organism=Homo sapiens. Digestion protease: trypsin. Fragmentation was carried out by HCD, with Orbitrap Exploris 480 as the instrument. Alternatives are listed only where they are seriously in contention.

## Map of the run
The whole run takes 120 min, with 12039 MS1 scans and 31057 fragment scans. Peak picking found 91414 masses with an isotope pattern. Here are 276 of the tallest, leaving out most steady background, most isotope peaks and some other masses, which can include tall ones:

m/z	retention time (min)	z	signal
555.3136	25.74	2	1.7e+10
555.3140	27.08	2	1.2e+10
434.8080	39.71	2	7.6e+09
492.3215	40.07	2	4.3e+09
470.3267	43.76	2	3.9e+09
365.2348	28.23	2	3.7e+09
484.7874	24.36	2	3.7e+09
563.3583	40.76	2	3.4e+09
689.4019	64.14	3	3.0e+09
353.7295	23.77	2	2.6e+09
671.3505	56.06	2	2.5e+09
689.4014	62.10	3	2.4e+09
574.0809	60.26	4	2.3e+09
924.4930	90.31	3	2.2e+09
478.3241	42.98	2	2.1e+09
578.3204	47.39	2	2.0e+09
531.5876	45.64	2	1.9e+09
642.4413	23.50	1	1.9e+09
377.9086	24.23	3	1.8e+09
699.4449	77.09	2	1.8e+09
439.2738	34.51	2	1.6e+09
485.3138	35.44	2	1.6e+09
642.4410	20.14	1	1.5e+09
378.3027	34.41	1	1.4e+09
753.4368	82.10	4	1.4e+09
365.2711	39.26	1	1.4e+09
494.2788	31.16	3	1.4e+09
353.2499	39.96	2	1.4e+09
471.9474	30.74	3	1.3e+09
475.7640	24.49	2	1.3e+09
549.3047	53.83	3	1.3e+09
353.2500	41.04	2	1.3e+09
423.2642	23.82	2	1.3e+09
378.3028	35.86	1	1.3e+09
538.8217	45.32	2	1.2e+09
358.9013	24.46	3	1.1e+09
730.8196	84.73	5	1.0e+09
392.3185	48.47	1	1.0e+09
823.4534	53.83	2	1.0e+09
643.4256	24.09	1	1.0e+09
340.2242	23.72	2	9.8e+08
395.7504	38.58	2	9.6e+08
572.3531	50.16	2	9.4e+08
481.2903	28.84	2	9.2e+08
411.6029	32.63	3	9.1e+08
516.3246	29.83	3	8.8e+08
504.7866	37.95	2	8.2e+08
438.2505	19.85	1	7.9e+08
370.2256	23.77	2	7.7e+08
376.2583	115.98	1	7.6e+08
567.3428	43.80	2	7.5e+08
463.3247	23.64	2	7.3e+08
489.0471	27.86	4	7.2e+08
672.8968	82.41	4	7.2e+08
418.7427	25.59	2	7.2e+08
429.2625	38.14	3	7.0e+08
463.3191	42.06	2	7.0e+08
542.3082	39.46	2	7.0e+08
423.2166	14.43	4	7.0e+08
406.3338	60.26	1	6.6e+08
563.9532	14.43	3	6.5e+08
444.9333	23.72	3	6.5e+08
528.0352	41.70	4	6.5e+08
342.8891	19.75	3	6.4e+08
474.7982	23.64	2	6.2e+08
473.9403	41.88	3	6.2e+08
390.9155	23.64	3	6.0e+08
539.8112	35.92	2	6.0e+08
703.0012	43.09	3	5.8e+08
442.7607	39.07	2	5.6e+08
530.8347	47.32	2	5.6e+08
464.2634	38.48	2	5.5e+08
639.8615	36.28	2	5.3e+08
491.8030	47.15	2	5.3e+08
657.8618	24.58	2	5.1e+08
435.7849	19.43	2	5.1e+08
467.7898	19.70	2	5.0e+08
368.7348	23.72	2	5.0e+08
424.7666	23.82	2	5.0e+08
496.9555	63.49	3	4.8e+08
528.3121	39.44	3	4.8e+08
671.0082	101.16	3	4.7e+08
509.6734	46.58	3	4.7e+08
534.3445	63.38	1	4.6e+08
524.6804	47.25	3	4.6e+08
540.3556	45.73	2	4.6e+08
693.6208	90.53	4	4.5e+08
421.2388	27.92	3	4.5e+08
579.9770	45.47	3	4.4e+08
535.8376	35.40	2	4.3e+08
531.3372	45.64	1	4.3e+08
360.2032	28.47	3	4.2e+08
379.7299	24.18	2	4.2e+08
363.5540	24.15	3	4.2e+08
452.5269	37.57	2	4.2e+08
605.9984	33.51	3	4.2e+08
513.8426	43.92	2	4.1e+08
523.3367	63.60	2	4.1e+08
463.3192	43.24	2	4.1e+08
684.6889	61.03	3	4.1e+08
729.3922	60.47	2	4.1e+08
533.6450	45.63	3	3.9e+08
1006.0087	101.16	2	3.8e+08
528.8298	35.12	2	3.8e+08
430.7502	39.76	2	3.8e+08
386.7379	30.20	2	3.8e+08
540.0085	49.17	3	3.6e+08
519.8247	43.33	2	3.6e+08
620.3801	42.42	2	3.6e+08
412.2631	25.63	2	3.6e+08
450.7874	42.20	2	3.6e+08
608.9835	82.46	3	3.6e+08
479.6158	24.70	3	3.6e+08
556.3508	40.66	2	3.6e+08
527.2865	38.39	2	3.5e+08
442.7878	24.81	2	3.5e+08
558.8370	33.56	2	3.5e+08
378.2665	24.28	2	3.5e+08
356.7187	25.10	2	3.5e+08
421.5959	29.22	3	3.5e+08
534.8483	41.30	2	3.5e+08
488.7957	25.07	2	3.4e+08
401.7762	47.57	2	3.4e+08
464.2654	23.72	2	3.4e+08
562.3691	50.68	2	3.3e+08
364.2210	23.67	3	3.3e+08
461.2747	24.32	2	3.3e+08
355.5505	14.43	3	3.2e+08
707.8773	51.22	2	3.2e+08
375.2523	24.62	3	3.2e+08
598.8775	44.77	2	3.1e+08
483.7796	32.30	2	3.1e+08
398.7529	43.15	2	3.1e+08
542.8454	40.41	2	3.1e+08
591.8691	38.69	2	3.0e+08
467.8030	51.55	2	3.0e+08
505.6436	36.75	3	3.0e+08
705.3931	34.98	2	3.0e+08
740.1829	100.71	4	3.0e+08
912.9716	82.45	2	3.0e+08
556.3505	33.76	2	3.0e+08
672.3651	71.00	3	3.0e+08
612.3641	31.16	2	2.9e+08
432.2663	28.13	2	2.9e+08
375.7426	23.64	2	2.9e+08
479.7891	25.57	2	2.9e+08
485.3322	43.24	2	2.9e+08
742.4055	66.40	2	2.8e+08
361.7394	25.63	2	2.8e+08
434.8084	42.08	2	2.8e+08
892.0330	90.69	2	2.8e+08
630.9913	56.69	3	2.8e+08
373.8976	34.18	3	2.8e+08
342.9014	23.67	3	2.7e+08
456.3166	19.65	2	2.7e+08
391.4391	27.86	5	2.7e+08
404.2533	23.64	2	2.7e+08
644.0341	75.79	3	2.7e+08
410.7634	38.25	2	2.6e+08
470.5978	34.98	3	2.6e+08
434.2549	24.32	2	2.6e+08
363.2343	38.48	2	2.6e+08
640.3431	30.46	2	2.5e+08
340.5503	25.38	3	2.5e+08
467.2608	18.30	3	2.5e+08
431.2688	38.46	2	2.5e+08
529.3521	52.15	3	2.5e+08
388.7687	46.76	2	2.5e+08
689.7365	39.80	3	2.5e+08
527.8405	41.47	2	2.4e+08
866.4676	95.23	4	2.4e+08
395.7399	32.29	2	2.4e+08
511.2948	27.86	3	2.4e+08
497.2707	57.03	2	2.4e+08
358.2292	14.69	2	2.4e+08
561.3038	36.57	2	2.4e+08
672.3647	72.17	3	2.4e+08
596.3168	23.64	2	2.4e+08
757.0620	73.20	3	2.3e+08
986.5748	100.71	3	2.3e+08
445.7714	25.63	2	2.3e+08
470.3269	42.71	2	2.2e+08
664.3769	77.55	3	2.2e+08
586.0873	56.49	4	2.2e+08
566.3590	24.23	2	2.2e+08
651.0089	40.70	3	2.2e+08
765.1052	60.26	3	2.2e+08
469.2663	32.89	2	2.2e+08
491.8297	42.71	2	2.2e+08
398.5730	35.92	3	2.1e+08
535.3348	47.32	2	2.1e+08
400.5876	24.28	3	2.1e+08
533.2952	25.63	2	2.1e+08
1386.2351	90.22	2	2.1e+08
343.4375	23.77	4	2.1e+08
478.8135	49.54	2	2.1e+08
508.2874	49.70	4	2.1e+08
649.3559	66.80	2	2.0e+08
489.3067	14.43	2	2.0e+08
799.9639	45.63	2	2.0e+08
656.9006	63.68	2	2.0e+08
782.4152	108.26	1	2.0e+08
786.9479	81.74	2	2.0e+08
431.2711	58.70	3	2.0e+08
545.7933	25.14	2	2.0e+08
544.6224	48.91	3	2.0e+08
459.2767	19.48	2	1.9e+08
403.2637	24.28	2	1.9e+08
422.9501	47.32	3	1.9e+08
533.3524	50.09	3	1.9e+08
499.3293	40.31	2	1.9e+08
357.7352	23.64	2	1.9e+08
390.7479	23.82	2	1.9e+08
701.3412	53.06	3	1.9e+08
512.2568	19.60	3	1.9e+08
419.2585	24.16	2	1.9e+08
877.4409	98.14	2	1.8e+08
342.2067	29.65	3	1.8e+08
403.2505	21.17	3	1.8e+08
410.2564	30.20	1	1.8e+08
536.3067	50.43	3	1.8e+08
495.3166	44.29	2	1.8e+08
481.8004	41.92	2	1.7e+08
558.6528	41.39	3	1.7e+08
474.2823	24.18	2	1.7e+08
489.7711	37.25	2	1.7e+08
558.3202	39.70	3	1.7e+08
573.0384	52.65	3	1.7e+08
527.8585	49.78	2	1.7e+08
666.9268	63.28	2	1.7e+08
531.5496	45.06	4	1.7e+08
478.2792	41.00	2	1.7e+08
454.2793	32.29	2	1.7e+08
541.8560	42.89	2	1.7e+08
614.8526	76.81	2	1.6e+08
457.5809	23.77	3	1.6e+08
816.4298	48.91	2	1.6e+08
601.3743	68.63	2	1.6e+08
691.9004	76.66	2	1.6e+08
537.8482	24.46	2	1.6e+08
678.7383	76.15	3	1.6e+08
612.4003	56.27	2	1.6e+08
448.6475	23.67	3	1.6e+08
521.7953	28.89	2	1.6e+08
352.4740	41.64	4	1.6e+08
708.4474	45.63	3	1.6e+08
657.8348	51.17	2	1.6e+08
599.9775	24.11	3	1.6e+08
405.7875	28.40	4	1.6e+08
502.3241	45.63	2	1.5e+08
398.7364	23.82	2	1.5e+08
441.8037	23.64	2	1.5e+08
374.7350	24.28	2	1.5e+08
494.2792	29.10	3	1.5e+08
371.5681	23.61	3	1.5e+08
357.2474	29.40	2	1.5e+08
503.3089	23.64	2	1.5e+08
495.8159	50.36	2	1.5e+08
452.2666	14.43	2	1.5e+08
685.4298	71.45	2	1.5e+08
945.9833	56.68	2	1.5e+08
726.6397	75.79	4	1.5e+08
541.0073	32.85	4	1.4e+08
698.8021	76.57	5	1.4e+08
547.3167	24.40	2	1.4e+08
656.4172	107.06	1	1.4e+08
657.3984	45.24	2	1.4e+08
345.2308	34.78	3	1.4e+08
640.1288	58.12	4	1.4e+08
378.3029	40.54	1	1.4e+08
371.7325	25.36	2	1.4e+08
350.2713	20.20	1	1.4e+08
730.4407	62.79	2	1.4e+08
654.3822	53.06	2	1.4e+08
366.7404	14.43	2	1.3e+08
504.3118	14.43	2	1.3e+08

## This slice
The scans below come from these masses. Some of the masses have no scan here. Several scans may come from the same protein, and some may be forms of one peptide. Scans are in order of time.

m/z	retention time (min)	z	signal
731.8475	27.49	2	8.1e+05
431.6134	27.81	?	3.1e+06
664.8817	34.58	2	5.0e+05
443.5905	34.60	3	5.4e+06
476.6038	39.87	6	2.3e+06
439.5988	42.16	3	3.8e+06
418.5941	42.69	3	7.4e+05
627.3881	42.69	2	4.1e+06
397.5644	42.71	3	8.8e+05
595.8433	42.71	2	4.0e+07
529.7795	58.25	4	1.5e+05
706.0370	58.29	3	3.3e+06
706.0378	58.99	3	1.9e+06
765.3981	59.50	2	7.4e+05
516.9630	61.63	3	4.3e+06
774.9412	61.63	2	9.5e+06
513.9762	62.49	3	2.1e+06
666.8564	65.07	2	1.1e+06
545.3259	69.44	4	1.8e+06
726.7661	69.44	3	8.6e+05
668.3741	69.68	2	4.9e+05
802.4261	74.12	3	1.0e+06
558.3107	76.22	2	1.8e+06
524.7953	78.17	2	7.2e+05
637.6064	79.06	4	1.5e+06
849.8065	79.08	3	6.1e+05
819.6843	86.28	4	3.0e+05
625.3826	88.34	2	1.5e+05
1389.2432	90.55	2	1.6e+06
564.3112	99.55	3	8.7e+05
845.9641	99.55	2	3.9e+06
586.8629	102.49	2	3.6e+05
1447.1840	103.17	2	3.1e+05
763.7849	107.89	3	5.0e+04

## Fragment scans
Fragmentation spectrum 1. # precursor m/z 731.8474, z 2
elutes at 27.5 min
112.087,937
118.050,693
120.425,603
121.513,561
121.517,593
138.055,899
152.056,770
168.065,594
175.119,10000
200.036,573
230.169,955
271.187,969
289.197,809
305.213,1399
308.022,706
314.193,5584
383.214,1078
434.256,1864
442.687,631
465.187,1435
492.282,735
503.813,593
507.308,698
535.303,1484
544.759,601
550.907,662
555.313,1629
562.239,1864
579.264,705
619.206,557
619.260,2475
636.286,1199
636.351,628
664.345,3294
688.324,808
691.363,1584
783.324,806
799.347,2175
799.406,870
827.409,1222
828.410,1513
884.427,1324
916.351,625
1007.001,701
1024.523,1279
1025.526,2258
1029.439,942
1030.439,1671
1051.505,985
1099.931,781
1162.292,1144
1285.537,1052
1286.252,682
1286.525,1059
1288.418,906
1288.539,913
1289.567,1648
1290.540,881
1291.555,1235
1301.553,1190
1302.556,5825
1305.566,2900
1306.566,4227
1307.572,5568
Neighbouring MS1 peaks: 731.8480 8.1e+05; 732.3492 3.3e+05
Identified fragments: 175.119 is y1, 579.264 is y4, 636.286 is y5, 799.347 is y6, 1029.439 is y8, 434.256 is b1, 535.303 is b2, 664.345 is b3, 827.409 is b4, 884.427 is b5, 314.193 is y2-NH3, 465.187 is y3-NH3, 562.239 is y4-NH3, 619.260 is y5-NH3, 507.308 is a2, 636.351 is a3, 112.087 is imm. R-NH3, 305.213 is intact tag
Top candidate: [+304.2071]-ETEYGPC[+47.9847]RR
Match confidence: 0.90
Source protein: Insulin-like growth factor-binding protein 3 (IGFBP3, P17936)

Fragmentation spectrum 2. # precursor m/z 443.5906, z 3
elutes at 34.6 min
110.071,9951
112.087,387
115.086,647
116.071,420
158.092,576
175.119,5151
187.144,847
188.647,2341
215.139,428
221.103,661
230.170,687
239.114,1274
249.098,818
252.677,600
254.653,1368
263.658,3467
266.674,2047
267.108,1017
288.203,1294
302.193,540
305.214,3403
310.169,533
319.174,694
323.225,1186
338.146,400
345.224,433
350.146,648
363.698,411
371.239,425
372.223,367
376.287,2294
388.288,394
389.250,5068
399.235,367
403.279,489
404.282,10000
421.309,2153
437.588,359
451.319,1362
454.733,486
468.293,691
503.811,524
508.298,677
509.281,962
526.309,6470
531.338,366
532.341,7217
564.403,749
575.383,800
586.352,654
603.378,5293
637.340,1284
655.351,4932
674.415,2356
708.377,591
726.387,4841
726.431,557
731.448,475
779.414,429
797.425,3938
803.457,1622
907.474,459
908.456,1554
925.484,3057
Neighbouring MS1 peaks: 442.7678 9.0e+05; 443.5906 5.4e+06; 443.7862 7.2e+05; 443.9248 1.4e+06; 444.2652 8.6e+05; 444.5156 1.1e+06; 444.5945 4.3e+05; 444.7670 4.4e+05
Identified fragments: 175.119 is y1, 288.203 is y2, 389.250 is y3, 526.309 is y4, 263.658 is y4^2+, 655.351 is y5, 726.387 is y6, 363.698 is y6^2+, 797.425 is y7, 925.484 is y8, 404.282 is b1, 532.341 is b2, 603.378 is b3, 674.415 is b4, 803.457 is b5, 158.092 is y1-NH3, 371.239 is y3-H2O, 372.223 is y3-NH3, 508.298 is y4-H2O, 509.281 is y4-NH3, 254.653 is y4-H2O^2+, 637.340 is y5-H2O, 319.174 is y5-H2O^2+, 708.377 is y6-H2O, 779.414 is y7-H2O, 907.474 is y8-H2O, 908.456 is y8-NH3, 454.733 is y8-NH3^2+, 586.352 is b3-NH3, 376.287 is a1, 575.383 is a3, 437.588 is precursor-H2O^3+, 187.144 is internal TL-CO, 215.139 is internal TL, 221.103 is internal HT-H2O, 239.114 is internal HT, 249.098 is internal EH-H2O, 267.108 is internal EH, 338.146 is internal AEH, 110.071 is imm. H, 112.087 is imm. R-NH3, 305.214 is intact tag
Top candidate: [+304.2071]-VQAAEHTLR
Match confidence: 0.99
Source protein: Ubiquitin-like modifier-activating enzyme 5 (UBA5, Q9GZZ9)

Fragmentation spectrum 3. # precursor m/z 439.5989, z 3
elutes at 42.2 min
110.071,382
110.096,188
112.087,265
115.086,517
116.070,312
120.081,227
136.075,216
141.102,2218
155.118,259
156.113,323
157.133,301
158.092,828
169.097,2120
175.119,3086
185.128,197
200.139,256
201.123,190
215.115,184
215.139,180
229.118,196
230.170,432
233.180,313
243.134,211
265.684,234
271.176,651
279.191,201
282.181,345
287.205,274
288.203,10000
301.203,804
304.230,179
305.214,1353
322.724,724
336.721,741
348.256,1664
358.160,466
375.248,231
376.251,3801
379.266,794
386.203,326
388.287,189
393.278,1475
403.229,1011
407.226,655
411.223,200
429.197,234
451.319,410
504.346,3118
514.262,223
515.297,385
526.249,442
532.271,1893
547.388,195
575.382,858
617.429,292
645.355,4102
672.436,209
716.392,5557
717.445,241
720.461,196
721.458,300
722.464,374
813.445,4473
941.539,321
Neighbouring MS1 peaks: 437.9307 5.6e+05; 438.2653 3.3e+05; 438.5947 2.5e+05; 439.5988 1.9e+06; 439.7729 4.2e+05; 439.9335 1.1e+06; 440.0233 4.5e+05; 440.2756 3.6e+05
Identified fragments: 175.119 is y1, 288.203 is y2, 403.229 is y3, 532.271 is y4, 645.355 is y5, 716.392 is y6, 813.445 is y7, 407.226 is y7^2+, 504.346 is b2, 301.203 is b3^2+, 672.436 is b4, 336.721 is b4^2+, 515.297 is b7^2+, 158.092 is y1-NH3, 271.176 is y2-NH3, 386.203 is y3-NH3, 514.262 is y4-H2O, 141.102 is internal PA-CO, 157.133 is internal AL-CO, 169.097 is internal PA, 185.128 is internal AL, 201.123 is internal DL-CO, 215.139 is internal LE-CO, 229.118 is internal DL, 243.134 is internal LE, 282.181 is internal PAL, 358.160 is internal LED, 411.223 is internal PALE, 429.197 is internal ALED, 526.249 is internal PALED, 112.087 is imm. R-NH3, 305.214 is intact tag
Top candidate: AK[+304.2071]PALEDLR
Match confidence: 0.99
Source protein: Apolipoprotein A-I (APOA1, P02647)

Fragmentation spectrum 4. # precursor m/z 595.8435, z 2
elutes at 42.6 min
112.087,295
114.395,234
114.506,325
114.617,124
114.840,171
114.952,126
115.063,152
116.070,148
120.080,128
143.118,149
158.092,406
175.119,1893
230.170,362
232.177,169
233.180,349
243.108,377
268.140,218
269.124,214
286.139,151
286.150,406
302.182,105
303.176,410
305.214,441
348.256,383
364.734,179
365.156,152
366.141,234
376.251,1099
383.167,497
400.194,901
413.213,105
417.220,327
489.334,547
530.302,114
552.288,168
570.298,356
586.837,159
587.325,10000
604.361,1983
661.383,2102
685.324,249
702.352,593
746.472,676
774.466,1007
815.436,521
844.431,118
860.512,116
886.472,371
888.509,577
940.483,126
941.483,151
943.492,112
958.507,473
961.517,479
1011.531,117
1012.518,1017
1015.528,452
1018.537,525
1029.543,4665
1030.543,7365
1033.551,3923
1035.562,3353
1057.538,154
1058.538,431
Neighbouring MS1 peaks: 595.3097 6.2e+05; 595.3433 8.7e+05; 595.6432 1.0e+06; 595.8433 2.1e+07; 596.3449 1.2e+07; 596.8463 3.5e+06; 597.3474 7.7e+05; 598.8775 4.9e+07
Identified fragments: 175.119 is y1, 303.176 is y2, 417.220 is y3, 530.302 is y4, 587.325 is y5, 702.352 is y6, 815.436 is y7, 376.251 is b1, 489.334 is b2, 604.361 is b3, 661.383 is b4, 774.466 is b5, 888.509 is b6, 158.092 is y1-NH3, 286.150 is y2-NH3, 400.194 is y3-NH3, 570.298 is y5-NH3, 685.324 is y6-NH3, 348.256 is a1, 746.472 is a5, 860.512 is a6, 586.837 is precursor-H2O^2+, 243.108 is internal NQ, 286.139 is internal IDG, 413.213 is internal GINQ, 112.087 is imm. R-NH3, 305.214 is intact tag
Top candidate: [+304.2071]-AIDGINQR
Match confidence: 0.99
Source protein: Cathelicidin antimicrobial peptide (CAMP, P49913)

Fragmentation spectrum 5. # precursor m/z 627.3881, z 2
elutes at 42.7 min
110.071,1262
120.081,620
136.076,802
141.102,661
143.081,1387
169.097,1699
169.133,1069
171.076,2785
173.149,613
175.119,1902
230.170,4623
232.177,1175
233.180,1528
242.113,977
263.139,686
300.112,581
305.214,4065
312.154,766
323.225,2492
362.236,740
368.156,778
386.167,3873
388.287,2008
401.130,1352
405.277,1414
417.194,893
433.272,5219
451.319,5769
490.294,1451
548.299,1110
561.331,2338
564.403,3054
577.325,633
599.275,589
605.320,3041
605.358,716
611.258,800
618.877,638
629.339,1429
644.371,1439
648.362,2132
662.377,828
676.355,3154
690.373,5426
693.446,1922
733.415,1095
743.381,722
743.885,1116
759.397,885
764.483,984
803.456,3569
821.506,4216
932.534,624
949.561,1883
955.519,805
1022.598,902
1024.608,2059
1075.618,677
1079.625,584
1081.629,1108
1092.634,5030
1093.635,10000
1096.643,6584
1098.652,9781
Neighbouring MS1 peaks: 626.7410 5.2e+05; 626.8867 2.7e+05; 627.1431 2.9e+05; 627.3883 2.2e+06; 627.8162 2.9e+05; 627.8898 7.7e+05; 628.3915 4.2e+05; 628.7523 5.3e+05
Identified fragments: 451.319 is y1, 564.403 is y2, 693.446 is y3, 764.483 is y4, 821.506 is y5, 362.236 is b1, 433.272 is b2, 490.294 is b3, 561.331 is b4, 690.373 is b5, 803.456 is b6, 405.277 is a2, 662.377 is a5, 618.877 is precursor-NH3^2+, 305.214 is intact tag
Top candidate: [+304.2071]-GAGAELK[+304.2071]
Match confidence: 0.99
Source protein: 182 kDa tankyrase-1-binding protein (TNKS1BP1, Q9C0C2)

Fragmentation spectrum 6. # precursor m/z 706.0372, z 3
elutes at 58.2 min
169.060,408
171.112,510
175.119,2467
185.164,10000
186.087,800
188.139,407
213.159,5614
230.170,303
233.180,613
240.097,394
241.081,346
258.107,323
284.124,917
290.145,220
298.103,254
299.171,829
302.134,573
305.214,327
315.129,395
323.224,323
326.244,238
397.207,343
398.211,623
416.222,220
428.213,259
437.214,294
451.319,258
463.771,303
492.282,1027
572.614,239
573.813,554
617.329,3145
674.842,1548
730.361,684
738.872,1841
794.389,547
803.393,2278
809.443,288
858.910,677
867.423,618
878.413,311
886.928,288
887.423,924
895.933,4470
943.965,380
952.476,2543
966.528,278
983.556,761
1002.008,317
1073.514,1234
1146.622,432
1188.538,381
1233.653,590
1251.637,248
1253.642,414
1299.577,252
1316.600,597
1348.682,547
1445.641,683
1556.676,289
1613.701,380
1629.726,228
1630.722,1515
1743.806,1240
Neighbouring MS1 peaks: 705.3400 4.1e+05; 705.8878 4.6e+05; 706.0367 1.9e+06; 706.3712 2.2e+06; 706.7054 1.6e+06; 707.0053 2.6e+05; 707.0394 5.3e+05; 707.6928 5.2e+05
Identified fragments: 175.119 is y1, 290.145 is y2, 437.214 is y3, 463.771 is y5^2+, 983.556 is y6, 492.282 is y6^2+, 1146.622 is y7, 573.813 is y7^2+, 1233.653 is y8, 617.329 is y8^2+, 1348.682 is y9, 674.842 is y9^2+, 738.872 is y10^2+, 803.393 is y11^2+, 867.423 is y12^2+, 895.933 is y13^2+, 952.476 is y14^2+, 1002.008 is y15^2+, 213.159 is b2, 326.244 is b3, 966.528 is y6-NH3, 730.361 is y10-NH3^2+, 794.389 is y11-H2O^2+, 858.910 is y12-NH3^2+, 886.928 is y13-H2O^2+, 887.423 is y13-NH3^2+, 943.965 is y14-NH3^2+, 185.164 is a2, 171.112 is internal LG, 186.087 is internal GQ, 240.097 is internal QE-H2O, 258.107 is internal QE, 299.171 is internal LGQ, 315.129 is internal GQE, 428.213 is internal LGQE, 305.214 is intact tag
Top candidate: IVLGQEQDSYGGK[+304.2071]FDR
Match confidence: 0.99
Source protein: Serum amyloid P-component (APCS, P02743)

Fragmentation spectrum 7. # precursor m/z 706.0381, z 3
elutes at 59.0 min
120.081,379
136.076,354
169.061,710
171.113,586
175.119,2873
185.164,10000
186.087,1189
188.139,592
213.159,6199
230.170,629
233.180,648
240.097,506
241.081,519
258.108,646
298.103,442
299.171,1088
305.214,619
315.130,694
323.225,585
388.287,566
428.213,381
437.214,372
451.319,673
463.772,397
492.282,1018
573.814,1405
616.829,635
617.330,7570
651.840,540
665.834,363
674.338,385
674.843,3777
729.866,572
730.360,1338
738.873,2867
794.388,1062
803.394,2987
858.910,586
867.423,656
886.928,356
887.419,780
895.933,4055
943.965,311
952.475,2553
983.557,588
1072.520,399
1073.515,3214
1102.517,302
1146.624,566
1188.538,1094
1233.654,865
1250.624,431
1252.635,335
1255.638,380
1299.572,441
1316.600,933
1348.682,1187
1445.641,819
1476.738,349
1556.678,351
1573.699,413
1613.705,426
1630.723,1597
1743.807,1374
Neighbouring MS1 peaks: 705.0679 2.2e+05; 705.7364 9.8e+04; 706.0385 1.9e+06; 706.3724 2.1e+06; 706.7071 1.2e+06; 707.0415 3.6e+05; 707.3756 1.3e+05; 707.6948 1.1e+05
Same precursor as scan 6. Recurring here: scan 6's y8^2+, y9, y9^2+, y10^2+, y11^2+, y12^2+, y13^2+ and y14^2+.
Identified fragments: 175.119 is y1, 437.214 is y3, 463.772 is y5^2+, 983.557 is y6, 492.282 is y6^2+, 1146.624 is y7, 573.814 is y7^2+, 1233.654 is y8, 617.330 is y8^2+, 1348.682 is y9, 674.843 is y9^2+, 1476.738 is y10, 738.873 is y10^2+, 803.394 is y11^2+, 867.423 is y12^2+, 895.933 is y13^2+, 952.475 is y14^2+, 213.159 is b2, 665.834 is y9-H2O^2+, 729.866 is y10-H2O^2+, 730.360 is y10-NH3^2+, 794.388 is y11-H2O^2+, 858.910 is y12-NH3^2+, 886.928 is y13-H2O^2+, 887.419 is y13-NH3^2+, 943.965 is y14-NH3^2+, 185.164 is a2, 171.113 is internal LG, 186.087 is internal GQ, 240.097 is internal QE-H2O, 258.108 is internal QE, 299.171 is internal LGQ, 315.130 is internal GQE, 428.213 is internal LGQE, 120.081 is imm. F, 136.076 is imm. Y, 305.214 is intact tag
Top candidate: IVLGQEQDSYGGK[+304.2071]FDR
Match confidence: 0.99
Source protein: Serum amyloid P-component (APCS, P02743)

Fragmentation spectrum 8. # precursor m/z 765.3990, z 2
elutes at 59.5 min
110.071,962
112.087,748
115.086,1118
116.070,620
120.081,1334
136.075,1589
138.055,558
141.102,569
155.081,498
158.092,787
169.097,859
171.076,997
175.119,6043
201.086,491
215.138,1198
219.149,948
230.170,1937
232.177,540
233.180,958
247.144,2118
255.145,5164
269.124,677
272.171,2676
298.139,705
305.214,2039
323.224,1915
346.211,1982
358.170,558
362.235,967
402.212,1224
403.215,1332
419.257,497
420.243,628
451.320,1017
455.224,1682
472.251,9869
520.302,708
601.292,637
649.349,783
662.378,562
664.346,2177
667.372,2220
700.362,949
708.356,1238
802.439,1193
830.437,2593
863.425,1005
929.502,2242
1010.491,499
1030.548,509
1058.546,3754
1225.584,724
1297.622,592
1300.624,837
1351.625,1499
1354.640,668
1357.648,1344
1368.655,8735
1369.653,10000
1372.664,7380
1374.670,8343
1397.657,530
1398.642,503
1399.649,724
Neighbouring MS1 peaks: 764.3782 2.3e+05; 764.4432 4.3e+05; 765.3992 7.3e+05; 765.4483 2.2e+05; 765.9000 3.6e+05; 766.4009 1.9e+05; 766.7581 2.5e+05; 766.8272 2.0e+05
Identified fragments: 175.119 is y1, 472.251 is y4, 601.292 is y5, 700.362 is y6, 863.425 is y7, 1010.491 is y8, 362.235 is b1, 419.257 is b2, 520.302 is b3, 667.372 is b4, 830.437 is b5, 929.502 is b6, 1058.546 is b7, 158.092 is y1-NH3, 358.170 is y3-NH3, 455.224 is y4-NH3, 802.439 is a5, 1030.548 is a7, 298.139 is internal EPA, 112.087 is imm. R-NH3, 120.081 is imm. F, 136.075 is imm. Y, 305.214 is intact tag
Top candidate: [+304.2071]-GGTFYVEPAER
Match confidence: 0.99
Source protein: Disintegrin and metalloproteinase domain-containing protein 10 (ADAM10, O14672)

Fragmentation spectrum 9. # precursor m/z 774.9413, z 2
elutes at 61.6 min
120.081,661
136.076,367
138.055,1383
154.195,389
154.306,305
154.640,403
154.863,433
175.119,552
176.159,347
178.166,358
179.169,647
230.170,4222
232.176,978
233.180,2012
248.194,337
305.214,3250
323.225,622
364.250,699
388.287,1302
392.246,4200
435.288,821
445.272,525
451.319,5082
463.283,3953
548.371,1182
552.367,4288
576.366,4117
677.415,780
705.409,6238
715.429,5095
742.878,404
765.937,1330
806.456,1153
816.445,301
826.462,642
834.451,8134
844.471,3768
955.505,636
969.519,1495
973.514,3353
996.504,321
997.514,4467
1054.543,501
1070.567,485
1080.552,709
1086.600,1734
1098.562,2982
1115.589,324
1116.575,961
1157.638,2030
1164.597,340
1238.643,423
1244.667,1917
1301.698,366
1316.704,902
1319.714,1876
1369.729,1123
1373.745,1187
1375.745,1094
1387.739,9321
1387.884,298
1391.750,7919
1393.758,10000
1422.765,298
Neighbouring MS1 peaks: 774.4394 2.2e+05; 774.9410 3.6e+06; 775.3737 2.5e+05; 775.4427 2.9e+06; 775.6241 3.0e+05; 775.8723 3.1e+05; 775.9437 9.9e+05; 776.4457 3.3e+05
Identified fragments: 451.319 is y1, 552.367 is y2, 715.429 is y3, 844.471 is y4, 973.514 is y5, 1086.600 is y6, 1157.638 is y7, 392.246 is b1, 463.283 is b2, 576.366 is b3, 705.409 is b4, 834.451 is b5, 997.514 is b6, 1098.562 is b7, 826.462 is y4-H2O, 955.505 is y5-H2O, 445.272 is b2-H2O, 816.445 is b5-H2O, 1080.552 is b7-H2O, 364.250 is a1, 435.288 is a2, 548.371 is a3, 677.415 is a4, 806.456 is a5, 969.519 is a6, 1070.567 is a7, 765.937 is precursor-H2O^2+, 136.076 is imm. Y, 305.214 is intact tag
Top candidate: [+304.2071]-SALEEYTK[+304.2071]
Match confidence: 0.99
Source protein: Apolipoprotein A-I (APOA1, P02647)

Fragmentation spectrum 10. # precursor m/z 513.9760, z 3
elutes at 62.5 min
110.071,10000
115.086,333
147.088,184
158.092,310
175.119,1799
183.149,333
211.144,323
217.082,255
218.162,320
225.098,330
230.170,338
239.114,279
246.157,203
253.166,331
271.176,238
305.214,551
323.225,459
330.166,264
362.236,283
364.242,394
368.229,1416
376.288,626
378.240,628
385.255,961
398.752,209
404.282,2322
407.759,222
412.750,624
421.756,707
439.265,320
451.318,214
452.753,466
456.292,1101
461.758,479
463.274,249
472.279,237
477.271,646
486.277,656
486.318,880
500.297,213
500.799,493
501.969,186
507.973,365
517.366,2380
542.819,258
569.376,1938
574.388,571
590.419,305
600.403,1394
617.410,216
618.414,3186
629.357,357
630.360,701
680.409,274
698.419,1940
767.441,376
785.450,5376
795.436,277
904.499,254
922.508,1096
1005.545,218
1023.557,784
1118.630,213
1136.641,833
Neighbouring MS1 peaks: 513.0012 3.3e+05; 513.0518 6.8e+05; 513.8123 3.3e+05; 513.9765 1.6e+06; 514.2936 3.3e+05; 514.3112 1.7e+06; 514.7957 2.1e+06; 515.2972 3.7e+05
Identified fragments: 175.119 is y1, 385.255 is y3, 456.292 is y4, 569.376 is y5, 698.419 is y6, 785.450 is y7, 922.508 is y8, 461.758 is y8^2+, 1023.557 is y9, 1136.641 is y10, 404.282 is b1, 517.366 is b2, 618.414 is b3, 378.240 is b4^2+, 421.756 is b5^2+, 486.277 is b6^2+, 542.819 is b7^2+, 158.092 is y1-NH3, 271.176 is y2-NH3, 368.229 is y3-NH3, 439.265 is y4-NH3, 680.409 is y6-H2O, 767.441 is y7-H2O, 904.499 is y8-H2O, 452.753 is y8-H2O^2+, 1005.545 is y9-H2O, 1118.630 is y10-H2O, 600.403 is b3-H2O, 412.750 is b5-H2O^2+, 477.271 is b6-H2O^2+, 376.288 is a1, 590.419 is a3, 507.973 is precursor-H2O^3+, 183.149 is internal PL-CO, 211.144 is internal PL, 217.082 is internal SE, 225.098 is internal HS, 239.114 is internal TH, 330.166 is internal SEL, 110.071 is imm. H, 305.214 is intact tag
Top candidate: [+304.2071]-VLTHSELAPLR
Match confidence: 0.99
Source protein: SPARC-like protein 1 (SPARCL1, Q14515)

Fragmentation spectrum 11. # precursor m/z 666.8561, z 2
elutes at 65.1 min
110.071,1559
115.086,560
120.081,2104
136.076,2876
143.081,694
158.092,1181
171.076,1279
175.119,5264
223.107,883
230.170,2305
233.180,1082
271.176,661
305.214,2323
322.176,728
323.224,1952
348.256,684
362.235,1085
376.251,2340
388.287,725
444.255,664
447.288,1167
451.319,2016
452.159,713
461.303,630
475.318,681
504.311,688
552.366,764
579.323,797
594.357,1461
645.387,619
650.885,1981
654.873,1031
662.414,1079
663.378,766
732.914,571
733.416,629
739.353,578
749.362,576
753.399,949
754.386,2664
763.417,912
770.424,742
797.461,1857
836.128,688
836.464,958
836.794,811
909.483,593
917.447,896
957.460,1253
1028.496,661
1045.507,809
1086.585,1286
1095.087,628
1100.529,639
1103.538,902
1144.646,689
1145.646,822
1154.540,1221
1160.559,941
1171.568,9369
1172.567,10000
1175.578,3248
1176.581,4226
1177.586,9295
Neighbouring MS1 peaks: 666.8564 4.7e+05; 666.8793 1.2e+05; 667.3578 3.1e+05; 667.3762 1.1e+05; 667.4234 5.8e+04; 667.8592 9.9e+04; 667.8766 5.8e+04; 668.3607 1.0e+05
Identified fragments: 175.119 is y1, 579.323 is y4, 739.353 is y5, 957.460 is y7, 376.251 is b1, 447.288 is b2, 594.357 is b3, 754.386 is b4, 917.447 is b5, 1045.507 is b6, 158.092 is y1-NH3, 271.176 is y2-NH3, 348.256 is a1, 452.159 is internal C[+57.0215]YQ, 120.081 is imm. F, 136.076 is imm. Y, 305.214 is intact tag
Top candidate: [+304.2071]-AAFC[+57.0215]YQIR
Match confidence: 0.99
Source protein: Hepatocyte growth factor-like protein (MST1, P26927)

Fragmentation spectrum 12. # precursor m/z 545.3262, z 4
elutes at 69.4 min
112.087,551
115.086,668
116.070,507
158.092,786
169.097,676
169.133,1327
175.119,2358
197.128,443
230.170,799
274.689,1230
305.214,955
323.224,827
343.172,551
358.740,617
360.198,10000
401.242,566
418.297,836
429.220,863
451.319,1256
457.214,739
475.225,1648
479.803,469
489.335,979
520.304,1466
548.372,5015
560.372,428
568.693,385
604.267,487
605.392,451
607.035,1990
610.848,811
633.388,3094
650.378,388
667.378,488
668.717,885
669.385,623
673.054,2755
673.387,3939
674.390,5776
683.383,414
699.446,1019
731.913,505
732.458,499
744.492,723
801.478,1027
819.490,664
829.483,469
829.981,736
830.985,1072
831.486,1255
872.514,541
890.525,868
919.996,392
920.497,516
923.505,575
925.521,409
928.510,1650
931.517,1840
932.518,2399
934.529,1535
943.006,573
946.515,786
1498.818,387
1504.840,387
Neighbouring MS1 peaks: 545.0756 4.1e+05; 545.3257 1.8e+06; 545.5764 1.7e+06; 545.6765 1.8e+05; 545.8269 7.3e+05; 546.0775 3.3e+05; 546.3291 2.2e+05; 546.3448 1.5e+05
Identified fragments: 175.119 is y1, 360.198 is y4, 475.225 is y5, 604.267 is y6, 610.848 is y9^2+, 731.913 is y11^2+, 418.297 is b1, 489.335 is b2, 560.372 is b3, 358.740 is b4^2+, 479.803 is b6^2+, 568.693 is b10^3+, 607.035 is b11^3+, 158.092 is y1-NH3, 343.172 is y4-NH3, 699.446 is b4-NH3, 112.087 is imm. R-NH3, 305.214 is intact tag
Top candidate: [+304.2071]-LAARLEALK[+304.2071]EN[+0.9840]GGAR
Match confidence: 0.99
Source protein: Apolipoprotein A-I (APOA1, P02647)

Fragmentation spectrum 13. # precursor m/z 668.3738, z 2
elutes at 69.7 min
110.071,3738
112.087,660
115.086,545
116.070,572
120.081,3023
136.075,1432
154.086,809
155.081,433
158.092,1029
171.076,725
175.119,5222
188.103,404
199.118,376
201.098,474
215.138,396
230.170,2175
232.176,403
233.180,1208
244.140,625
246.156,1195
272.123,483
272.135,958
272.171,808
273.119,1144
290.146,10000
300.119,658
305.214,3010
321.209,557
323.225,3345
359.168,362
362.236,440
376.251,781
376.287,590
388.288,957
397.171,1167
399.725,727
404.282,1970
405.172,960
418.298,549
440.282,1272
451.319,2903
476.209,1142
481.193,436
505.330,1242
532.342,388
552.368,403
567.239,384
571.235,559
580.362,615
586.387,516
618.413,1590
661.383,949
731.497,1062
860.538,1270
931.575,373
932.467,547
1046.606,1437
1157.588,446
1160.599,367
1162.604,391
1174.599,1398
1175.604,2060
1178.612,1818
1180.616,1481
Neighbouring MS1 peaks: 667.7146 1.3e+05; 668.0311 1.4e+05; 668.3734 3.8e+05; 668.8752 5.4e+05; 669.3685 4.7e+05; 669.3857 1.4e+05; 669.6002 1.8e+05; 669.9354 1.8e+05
Identified fragments: 175.119 is y1, 290.146 is y2, 405.172 is y3, 476.209 is y4, 932.467 is y8, 404.282 is b1, 505.330 is b2, 618.413 is b3, 731.497 is b4, 860.538 is b5, 931.575 is b6, 1046.606 is b7, 158.092 is y1-NH3, 272.135 is y2-H2O, 273.119 is y2-NH3, 376.287 is a1, 112.087 is imm. R-NH3, 305.214 is intact tag
Top candidate: [+304.2071]-VTILEADN[+0.9840]R
Match confidence: 0.99
Source protein: L-amino-acid oxidase (IL4I1, Q96RQ9)

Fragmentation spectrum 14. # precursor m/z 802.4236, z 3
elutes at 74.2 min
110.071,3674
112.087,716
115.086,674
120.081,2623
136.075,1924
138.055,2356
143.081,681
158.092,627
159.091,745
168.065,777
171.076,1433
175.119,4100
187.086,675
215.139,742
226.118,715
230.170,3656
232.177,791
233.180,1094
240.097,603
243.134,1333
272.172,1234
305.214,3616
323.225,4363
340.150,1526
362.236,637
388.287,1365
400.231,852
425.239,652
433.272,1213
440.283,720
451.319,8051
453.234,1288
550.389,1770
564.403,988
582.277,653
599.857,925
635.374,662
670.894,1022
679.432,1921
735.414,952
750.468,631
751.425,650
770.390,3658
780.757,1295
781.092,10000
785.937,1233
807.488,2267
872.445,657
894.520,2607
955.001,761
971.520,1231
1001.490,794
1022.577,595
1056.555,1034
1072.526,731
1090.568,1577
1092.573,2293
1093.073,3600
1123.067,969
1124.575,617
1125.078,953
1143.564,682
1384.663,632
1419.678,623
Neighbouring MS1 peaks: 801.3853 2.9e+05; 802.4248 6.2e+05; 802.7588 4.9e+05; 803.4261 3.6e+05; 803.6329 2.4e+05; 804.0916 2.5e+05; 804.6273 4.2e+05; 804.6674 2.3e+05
Identified fragments: 175.119 is y1, 433.272 is b1, 599.857 is b5^2+, 635.374 is b6^2+, 670.894 is b7^2+, 735.414 is b8^2+, 785.937 is b9^2+, 971.520 is b12^2+, 158.092 is y1-NH3, 400.231 is y4-CH4SO, 872.445 is y8-CH4SO, 1001.490 is y9-CH4SO, 1072.526 is y10-CH4SO, 1143.564 is y11-CH4SO, 1419.678 is y13-CH4SO, 781.092 is precursor-CH4SO^3+, 112.087 is imm. R-NH3, 120.081 is imm. F, 305.214 is intact tag
Top candidate: [+304.2071]-QGK[+304.2071]FEAAETLEEAAM[+15.9949]R
Match confidence: 0.90
Source protein: Kinesin light chain 1 (KLC1, Q07866)

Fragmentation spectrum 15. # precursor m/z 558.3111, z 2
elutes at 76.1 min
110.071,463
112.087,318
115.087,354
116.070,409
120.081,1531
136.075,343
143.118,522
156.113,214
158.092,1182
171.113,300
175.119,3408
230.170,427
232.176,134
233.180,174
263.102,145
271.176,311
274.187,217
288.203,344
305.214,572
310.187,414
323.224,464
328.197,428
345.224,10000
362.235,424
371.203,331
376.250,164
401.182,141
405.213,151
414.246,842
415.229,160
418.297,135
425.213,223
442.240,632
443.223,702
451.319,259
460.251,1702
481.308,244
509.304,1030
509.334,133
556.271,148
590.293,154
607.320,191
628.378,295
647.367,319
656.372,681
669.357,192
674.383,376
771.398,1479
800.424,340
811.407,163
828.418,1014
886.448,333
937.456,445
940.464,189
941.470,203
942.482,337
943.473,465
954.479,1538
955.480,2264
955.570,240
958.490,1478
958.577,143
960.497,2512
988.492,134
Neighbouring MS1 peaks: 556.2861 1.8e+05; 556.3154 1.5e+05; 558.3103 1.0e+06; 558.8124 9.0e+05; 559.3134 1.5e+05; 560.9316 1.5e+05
Identified fragments: 175.119 is y1, 288.203 is y2, 345.224 is y3, 460.251 is y4, 607.320 is y5, 362.235 is b1, 509.304 is b2, 656.372 is b3, 771.398 is b4, 828.418 is b5, 158.092 is y1-NH3, 271.176 is y2-NH3, 328.197 is y3-NH3, 442.240 is y4-H2O, 443.223 is y4-NH3, 590.293 is y5-NH3, 481.308 is a2, 628.378 is a3, 800.424 is a5, 143.118 is internal GL-CO, 171.113 is internal GL, 263.102 is internal FN[+0.9840], 112.087 is imm. R-NH3, 120.081 is imm. F, 305.214 is intact tag
Top candidate: [+304.2071]-GFFN[+0.9840]GLR
Match confidence: 0.99
Source protein: Dehydrogenase/reductase SDR family member 7 (DHRS7, Q9Y394)

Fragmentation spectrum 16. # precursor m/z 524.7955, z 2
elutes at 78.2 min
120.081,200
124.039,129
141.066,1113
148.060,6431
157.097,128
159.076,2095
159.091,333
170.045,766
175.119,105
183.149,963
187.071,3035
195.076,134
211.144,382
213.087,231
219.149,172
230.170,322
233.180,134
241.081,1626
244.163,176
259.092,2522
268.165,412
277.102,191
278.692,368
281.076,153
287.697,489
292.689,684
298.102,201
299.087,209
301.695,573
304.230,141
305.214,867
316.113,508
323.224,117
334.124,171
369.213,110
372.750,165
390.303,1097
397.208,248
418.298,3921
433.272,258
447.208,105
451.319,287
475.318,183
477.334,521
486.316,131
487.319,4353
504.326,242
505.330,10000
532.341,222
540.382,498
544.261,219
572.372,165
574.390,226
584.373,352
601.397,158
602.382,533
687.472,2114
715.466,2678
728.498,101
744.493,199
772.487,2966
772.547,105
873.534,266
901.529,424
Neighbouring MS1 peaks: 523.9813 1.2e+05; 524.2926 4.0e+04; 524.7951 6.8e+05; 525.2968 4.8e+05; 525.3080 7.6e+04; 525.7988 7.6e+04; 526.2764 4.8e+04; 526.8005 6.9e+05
Identified fragments: 148.060 is y1, 277.102 is y2, 334.124 is y3, 447.208 is y4, 544.261 is y5, 418.298 is b1, 505.330 is b2, 602.382 is b3, 715.466 is b4, 772.487 is b5, 901.529 is b6, 259.092 is y2-H2O, 316.113 is y3-H2O, 487.319 is b2-H2O, 584.373 is b3-H2O, 390.303 is a1, 477.334 is a2, 574.390 is a3, 687.472 is a4, 744.493 is a5, 873.534 is a6, 159.076 is internal GE-CO, 183.149 is internal PL-CO, 187.071 is internal GE, 211.144 is internal PL, 268.165 is internal PLG, 397.208 is internal PLGE, 305.214 is intact tag
Top candidate: [+304.2071]-LSPLGEE
Match confidence: 0.99
Source protein: Apolipoprotein A-I (APOA1, P02647)

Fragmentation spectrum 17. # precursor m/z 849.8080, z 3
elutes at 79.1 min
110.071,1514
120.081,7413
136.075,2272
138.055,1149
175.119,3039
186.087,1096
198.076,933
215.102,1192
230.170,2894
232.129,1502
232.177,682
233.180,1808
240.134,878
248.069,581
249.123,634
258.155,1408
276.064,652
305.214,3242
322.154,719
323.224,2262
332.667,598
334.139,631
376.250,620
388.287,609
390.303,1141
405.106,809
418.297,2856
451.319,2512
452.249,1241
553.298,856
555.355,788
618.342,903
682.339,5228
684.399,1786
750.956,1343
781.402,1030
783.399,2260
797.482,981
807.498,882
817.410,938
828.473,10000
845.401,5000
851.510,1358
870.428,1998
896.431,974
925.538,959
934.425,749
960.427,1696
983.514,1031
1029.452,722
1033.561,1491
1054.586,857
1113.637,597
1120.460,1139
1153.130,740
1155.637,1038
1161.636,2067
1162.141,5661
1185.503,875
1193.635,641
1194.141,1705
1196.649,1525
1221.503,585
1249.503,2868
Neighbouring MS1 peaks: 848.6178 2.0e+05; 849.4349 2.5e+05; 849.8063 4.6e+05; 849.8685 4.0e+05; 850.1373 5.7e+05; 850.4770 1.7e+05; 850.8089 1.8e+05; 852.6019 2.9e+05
Identified fragments: 175.119 is y1, 322.154 is y2, 934.425 is y8, 418.297 is b1, 555.355 is b2, 684.399 is b3, 797.482 is b4, 925.538 is b5, 750.956 is b7^2+, 807.498 is b8^2+, 1113.637 is b14^2+, 258.155 is y2-CH4SO, 783.399 is y7-CH4SO, 870.428 is y8-CH4SO, 983.514 is y9-CH4SO, 390.303 is a1, 828.473 is precursor-CH4SO^3+, 110.071 is imm. H, 305.214 is intact tag
Top candidate: [+304.2071]-LHELQE[+14.0157]K[+304.2071]LSPLGEEM[+15.9949]R
Match confidence: 0.85
Next best: another sequence or form, probability 0.15
Source protein: Apolipoprotein A-I (APOA1, P02647)

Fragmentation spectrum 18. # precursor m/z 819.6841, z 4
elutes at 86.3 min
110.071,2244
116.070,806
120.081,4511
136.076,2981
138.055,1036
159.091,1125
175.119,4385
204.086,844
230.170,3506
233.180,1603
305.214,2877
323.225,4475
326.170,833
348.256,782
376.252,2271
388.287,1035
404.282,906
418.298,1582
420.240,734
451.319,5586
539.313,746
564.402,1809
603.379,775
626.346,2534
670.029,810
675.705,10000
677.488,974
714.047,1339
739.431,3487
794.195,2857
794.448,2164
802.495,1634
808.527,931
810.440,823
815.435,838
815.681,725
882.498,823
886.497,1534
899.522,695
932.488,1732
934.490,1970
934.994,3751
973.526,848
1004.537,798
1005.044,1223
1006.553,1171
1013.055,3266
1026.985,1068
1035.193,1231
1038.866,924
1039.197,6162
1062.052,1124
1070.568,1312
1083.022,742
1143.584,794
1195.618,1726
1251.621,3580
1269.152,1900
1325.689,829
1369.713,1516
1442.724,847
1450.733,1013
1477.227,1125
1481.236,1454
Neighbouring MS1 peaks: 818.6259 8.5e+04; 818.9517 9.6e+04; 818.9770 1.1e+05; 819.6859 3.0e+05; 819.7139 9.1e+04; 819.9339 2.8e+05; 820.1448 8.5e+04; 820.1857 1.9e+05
Identified fragments: 175.119 is y1, 899.522 is y4, 1013.055 is y14^2+, 675.705 is y14^3+, 1070.568 is y15^2+, 714.047 is y15^3+, 1195.618 is y17^2+, 1269.152 is y18^2+, 1325.689 is y19^2+, 1450.733 is y21^2+, 376.252 is b1, 539.313 is b2, 626.346 is b3, 739.431 is b4, 886.497 is b5, 973.526 is b6, 1251.621 is b8, 1083.022 is b16^2+, 882.498 is y4-NH3, 1004.537 is y14-NH3^2+, 1062.052 is y15-NH3^2+, 1143.584 is y16-NH3^2+, 348.256 is a1, 815.435 is precursor-NH3^4+, 808.527 is internal LVYK[+304.2071], 120.081 is imm. F, 136.076 is imm. Y, 305.214 is intact tag, 815.681 is precursor-NH3^4+ isotope, 1005.044 is y14-NH3^2+ isotope
Top candidate: [+304.2071]-AYSLFSYN[+0.9840]TQGRDNELLVYK[+304.2071]ER
Match confidence: 0.95
Source protein: Serum amyloid P-component (APCS, P02743)

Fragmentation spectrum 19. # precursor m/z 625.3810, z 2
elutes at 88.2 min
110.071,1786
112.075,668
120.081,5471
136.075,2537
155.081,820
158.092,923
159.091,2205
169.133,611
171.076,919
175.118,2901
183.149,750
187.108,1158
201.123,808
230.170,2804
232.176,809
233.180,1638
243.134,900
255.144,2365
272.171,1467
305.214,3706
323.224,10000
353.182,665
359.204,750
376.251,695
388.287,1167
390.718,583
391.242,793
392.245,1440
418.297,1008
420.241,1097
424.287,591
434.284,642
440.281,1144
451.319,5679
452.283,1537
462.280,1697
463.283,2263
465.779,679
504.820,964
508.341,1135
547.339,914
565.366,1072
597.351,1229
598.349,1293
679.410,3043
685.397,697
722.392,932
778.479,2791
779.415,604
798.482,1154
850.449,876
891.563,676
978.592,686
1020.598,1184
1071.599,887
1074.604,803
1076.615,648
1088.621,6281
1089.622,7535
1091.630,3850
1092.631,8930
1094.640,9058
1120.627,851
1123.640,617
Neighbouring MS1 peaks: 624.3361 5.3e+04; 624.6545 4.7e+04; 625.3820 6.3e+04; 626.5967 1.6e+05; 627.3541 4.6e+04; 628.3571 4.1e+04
Identified fragments: 175.118 is y1, 272.171 is y2, 359.204 is y3, 685.397 is y6, 798.482 is y7, 452.283 is b1, 565.366 is b2, 679.410 is b3, 778.479 is b4, 891.563 is b5, 978.592 is b6, 158.092 is y1-NH3, 255.144 is y2-NH3, 424.287 is a1, 120.081 is imm. F, 305.214 is intact tag
Top candidate: [+304.2071]-FLNVLSPR
Match confidence: 0.99
Source protein: Insulin-like growth factor-binding protein 3 (IGFBP3, P17936)

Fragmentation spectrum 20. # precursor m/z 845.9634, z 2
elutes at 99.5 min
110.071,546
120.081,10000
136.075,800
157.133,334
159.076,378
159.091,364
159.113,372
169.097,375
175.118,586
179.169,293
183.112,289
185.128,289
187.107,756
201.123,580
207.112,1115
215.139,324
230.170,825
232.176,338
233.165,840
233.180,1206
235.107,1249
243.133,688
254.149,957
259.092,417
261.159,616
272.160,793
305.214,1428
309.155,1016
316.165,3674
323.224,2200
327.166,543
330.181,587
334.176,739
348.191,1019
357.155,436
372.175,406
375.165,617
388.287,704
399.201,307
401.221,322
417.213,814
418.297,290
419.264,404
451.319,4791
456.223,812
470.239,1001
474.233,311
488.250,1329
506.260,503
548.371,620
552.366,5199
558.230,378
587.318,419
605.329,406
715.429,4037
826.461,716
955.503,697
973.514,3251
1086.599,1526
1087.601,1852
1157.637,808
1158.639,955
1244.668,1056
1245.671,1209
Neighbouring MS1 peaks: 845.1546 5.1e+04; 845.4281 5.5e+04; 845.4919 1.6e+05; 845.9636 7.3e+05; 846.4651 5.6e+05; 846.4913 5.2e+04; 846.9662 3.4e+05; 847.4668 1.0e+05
Compared with scan 9, the neutral mass is about 142.04 Da heavier. The peaks in common include scan 9's y1, y2, y3, y5, y6 and y7. Shifted by that mass: scan 9's b2 to 605.329 (b6 here).
Identified fragments: 451.319 is y1, 552.366 is y2, 715.429 is y3, 973.514 is y5, 1086.599 is y6, 1157.637 is y7, 1244.668 is y8, 187.107 is b2, 334.176 is b3, 605.329 is b6, 826.461 is y4-H2O, 955.503 is y5-H2O, 169.097 is b2-H2O, 316.165 is b3-H2O, 587.318 is b6-H2O, 159.113 is a2, 157.133 is internal AL-CO, 159.076 is internal SA, 183.112 is internal LS-H2O, 185.128 is internal AL, 201.123 is internal LS, 207.112 is internal SF-CO, 215.139 is internal LE-CO, 233.165 is internal FL-CO, 235.107 is internal SF, 243.133 is internal LE, 254.149 is internal LSA-H2O, 259.092 is internal EE, 261.159 is internal FL, 272.160 is internal LSA, 330.181 is internal SFL-H2O, 348.191 is internal SFL, 372.175 is internal LEE, 120.081 is imm. F, 136.075 is imm. Y, 305.214 is intact tag, 1087.601 is y6 isotope, 1158.639 is y7 isotope, 1245.671 is y8 isotope
Top candidate: VSFLSALEEYTK[+304.2071]
Match confidence: 0.99
Source protein: Apolipoprotein A-I (APOA1, P02647)

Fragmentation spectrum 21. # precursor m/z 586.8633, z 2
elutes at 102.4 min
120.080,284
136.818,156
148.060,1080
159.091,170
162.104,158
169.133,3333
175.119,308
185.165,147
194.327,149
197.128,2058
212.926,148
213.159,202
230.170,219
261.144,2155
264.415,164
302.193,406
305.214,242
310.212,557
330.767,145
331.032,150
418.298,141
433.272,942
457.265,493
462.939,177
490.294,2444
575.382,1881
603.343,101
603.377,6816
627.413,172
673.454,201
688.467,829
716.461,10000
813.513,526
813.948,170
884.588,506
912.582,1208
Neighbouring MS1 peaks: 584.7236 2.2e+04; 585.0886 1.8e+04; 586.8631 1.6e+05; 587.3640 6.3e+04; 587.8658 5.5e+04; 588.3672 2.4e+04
Identified fragments: 148.060 is y1, 261.144 is y2, 457.265 is y4, 433.272 is b1, 490.294 is b2, 603.377 is b3, 716.461 is b4, 813.513 is b5, 912.582 is b6, 575.382 is a3, 688.467 is a4, 884.588 is a6, 169.133 is internal PV-CO, 185.165 is internal VL-CO, 197.128 is internal PV, 213.159 is internal VL, 310.212 is internal LPV, 305.214 is intact tag
Top candidate: [+304.2071]-QGLLPVLE
Match confidence: 0.99
Source protein: Apolipoprotein A-I (APOA1, P02647)

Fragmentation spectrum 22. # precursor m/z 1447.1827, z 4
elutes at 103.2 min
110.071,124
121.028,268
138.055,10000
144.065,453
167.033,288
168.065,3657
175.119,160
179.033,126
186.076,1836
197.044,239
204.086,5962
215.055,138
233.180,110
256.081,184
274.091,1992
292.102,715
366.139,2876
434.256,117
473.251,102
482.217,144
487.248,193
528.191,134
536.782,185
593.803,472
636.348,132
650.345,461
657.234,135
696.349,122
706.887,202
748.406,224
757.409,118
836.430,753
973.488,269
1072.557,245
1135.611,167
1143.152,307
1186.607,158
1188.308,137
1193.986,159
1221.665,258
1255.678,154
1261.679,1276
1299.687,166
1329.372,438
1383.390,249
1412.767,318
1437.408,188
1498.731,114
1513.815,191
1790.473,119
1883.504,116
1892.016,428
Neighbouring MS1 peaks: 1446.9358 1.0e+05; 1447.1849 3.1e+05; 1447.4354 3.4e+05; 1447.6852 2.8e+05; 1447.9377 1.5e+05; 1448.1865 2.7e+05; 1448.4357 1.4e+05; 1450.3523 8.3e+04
Identified fragments: 175.119 is y1, 482.217 is y3, 696.349 is y5, 434.256 is b1, 836.430 is b5, 973.488 is b6, 487.248 is b6^2+, 1072.557 is b7, 536.782 is b7^2+, 1186.607 is b8, 593.803 is b8^2+, 1299.687 is b9, 650.345 is b9^2+, 1412.767 is b10, 706.887 is b10^2+, 1513.815 is b11, 757.409 is b11^2+, 1143.152 is b15^2+, 748.406 is b11-H2O^2+, 138.055 is HexNAc fragment, 144.065 is HexNAc fragment, 168.065 is HexNAc-2H2O, 186.076 is HexNAc-H2O, 204.086 is HexNAc, 274.091 is NeuAc-H2O, 292.102 is NeuAc, 366.139 is HexHexNAc, 528.191 is Hex2HexNAc, 657.234 is HexHexNAcNeuAc, 1193.986 is Y0^3+, 1261.679 is Y1^3+, 1329.372 is Y2^3+, 1383.390 is Y3^3+, 1437.408 is Y4^3+, 1790.473 is Y0^2+, 1892.016 is Y1^2+, 110.071 is imm. H
Top candidate: [+304.2071]-ESVTDHVNLITPLEK[+304.2071]PLQN[+2204.7724]FTLC[+57.0215]FR picked at isotope +1
Match confidence: 0.90
Source protein: Serum amyloid P-component (APCS, P02743)

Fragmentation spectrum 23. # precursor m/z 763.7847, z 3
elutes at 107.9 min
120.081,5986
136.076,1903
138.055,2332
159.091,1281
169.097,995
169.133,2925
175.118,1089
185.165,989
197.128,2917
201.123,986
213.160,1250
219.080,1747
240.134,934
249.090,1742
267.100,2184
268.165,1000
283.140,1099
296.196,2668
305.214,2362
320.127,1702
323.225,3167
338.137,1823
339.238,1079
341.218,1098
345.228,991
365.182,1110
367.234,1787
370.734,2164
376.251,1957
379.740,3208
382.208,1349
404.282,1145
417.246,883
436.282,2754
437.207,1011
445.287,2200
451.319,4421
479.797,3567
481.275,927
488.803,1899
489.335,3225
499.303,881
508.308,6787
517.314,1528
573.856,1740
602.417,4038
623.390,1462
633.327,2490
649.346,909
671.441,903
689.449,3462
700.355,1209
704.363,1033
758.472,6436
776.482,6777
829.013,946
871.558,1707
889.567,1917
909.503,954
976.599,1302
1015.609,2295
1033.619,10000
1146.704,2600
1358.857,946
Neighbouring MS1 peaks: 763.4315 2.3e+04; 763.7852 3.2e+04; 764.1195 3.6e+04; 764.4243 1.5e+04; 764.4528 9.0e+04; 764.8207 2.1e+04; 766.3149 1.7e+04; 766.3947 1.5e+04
Identified fragments: 267.100 is y2, 338.137 is y3, 437.207 is y4, 633.327 is y6, 704.363 is y7, 376.251 is b1, 489.335 is b2, 602.417 is b3, 689.449 is b4, 776.482 is b5, 889.567 is b6, 976.599 is b7, 1033.619 is b8, 1146.704 is b9, 1358.857 is b11, 249.090 is y2-H2O, 320.127 is y3-H2O, 671.441 is b4-H2O, 758.472 is b5-H2O, 871.558 is b6-H2O, 1015.609 is b8-H2O, 169.097 is internal AP, 169.133 is internal PV-CO, 185.165 is internal LV-CO, 197.128 is internal PV, 201.123 is internal LS, 213.160 is internal LV, 219.080 is internal AM[+15.9949], 268.165 is internal APV, 283.140 is internal NAP, 296.196 is internal PVV, 341.218 is internal LLN, 367.234 is internal APVV, 382.208 is internal NAPV, 305.214 is intact tag
Top candidate: [+304.2071]-ALLSSLSGLVLLNAPVVAM[+15.9949]T
Match confidence: 0.99
Source protein: L-amino-acid oxidase (IL4I1, Q96RQ9)

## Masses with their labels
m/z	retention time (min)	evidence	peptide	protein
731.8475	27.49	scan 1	[+304.2071]-ETEYGPC[+47.9847]RR	IGFBP3
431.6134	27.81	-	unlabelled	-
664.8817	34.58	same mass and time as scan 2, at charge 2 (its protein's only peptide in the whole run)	[+304.2071]-VQAAEHTLR	UBA5 (rests on one peptide)
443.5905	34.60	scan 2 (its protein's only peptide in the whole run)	[+304.2071]-VQAAEHTLR	UBA5 (rests on one peptide)
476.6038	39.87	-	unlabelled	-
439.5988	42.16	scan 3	AK[+304.2071]PALEDLR	APOA1
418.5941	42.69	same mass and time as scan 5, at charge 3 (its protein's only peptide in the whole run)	[+304.2071]-GAGAELK[+304.2071]	TNKS1BP1 (rests on one peptide)
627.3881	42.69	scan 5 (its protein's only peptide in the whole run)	[+304.2071]-GAGAELK[+304.2071]	TNKS1BP1 (rests on one peptide)
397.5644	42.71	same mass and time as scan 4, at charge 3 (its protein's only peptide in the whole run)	[+304.2071]-AIDGINQR	CAMP (rests on one peptide)
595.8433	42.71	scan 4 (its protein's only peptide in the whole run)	[+304.2071]-AIDGINQR	CAMP (rests on one peptide)
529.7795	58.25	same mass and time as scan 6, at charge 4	IVLGQEQDSYGGK[+304.2071]FDR	APCS
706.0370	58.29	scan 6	IVLGQEQDSYGGK[+304.2071]FDR	APCS
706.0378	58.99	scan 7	IVLGQEQDSYGGK[+304.2071]FDR	APCS
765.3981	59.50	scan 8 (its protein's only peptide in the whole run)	[+304.2071]-GGTFYVEPAER	ADAM10 (rests on one peptide)
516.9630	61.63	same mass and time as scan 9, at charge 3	[+304.2071]-SALEEYTK[+304.2071]	APOA1
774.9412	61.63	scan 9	[+304.2071]-SALEEYTK[+304.2071]	APOA1
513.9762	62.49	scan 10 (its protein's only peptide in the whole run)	[+304.2071]-VLTHSELAPLR	SPARCL1 (rests on one peptide)
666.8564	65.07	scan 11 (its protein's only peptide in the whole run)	[+304.2071]-AAFC[+57.0215]YQIR	MST1 (rests on one peptide)
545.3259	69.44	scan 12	[+304.2071]-LAARLEALK[+304.2071]EN[+0.9840]GGAR	APOA1
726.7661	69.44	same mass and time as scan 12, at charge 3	[+304.2071]-LAARLEALK[+304.2071]EN[+0.9840]GGAR	APOA1
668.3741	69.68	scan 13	[+304.2071]-VTILEADN[+0.9840]R	IL4I1
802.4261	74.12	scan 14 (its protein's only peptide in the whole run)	[+304.2071]-QGK[+304.2071]FEAAETLEEAAM[+15.9949]R	KLC1 (rests on one peptide)
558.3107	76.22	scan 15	[+304.2071]-GFFN[+0.9840]GLR	DHRS7
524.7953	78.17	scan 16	[+304.2071]-LSPLGEE	APOA1
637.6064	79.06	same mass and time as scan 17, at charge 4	[+304.2071]-LHELQE[+14.0157]K[+304.2071]LSPLGEEM[+15.9949]R	APOA1
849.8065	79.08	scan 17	[+304.2071]-LHELQE[+14.0157]K[+304.2071]LSPLGEEM[+15.9949]R	APOA1
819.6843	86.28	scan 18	[+304.2071]-AYSLFSYN[+0.9840]TQGRDNELLVYK[+304.2071]ER	APCS
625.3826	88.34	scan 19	[+304.2071]-FLNVLSPR	IGFBP3
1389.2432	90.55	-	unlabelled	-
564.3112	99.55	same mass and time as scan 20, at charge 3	VSFLSALEEYTK[+304.2071]	APOA1
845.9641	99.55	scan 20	VSFLSALEEYTK[+304.2071]	APOA1
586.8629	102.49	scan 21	[+304.2071]-QGLLPVLE	APOA1
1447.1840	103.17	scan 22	[+304.2071]-ESVTDHVNLITPLEK[+304.2071]PLQN[+2204.7724]FTLC[+57.0215]FR picked at isotope +1	APCS
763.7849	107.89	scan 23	[+304.2071]-ALLSSLSGLVLLNAPVVAM[+15.9949]T	IL4I1

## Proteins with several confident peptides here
- Scans 1 and 19: 2 peptides of Insulin-like growth factor-binding protein 3 (IGFBP3, P17936). These scans cover residues 207-215 and 226-233 of its 291 residues.
- Scans 3, 9, 12, 16, 17, 20 and 21: 7 peptides of Apolipoprotein A-I (APOA1, P02647). These scans cover residues 158-173, 198-212, 231-247 and 251-262 of its 267 residues.
- Scans 6, 7, 18 and 22: 3 peptides of Serum amyloid P-component (APCS, P02743). These scans cover residues 33-57, 65-86 and 150-165 of its 223 residues.
- Scans 13 and 23: 2 peptides of L-amino-acid oxidase (IL4I1, Q96RQ9). These scans cover residues 85-93 and 272-291 of its 567 residues.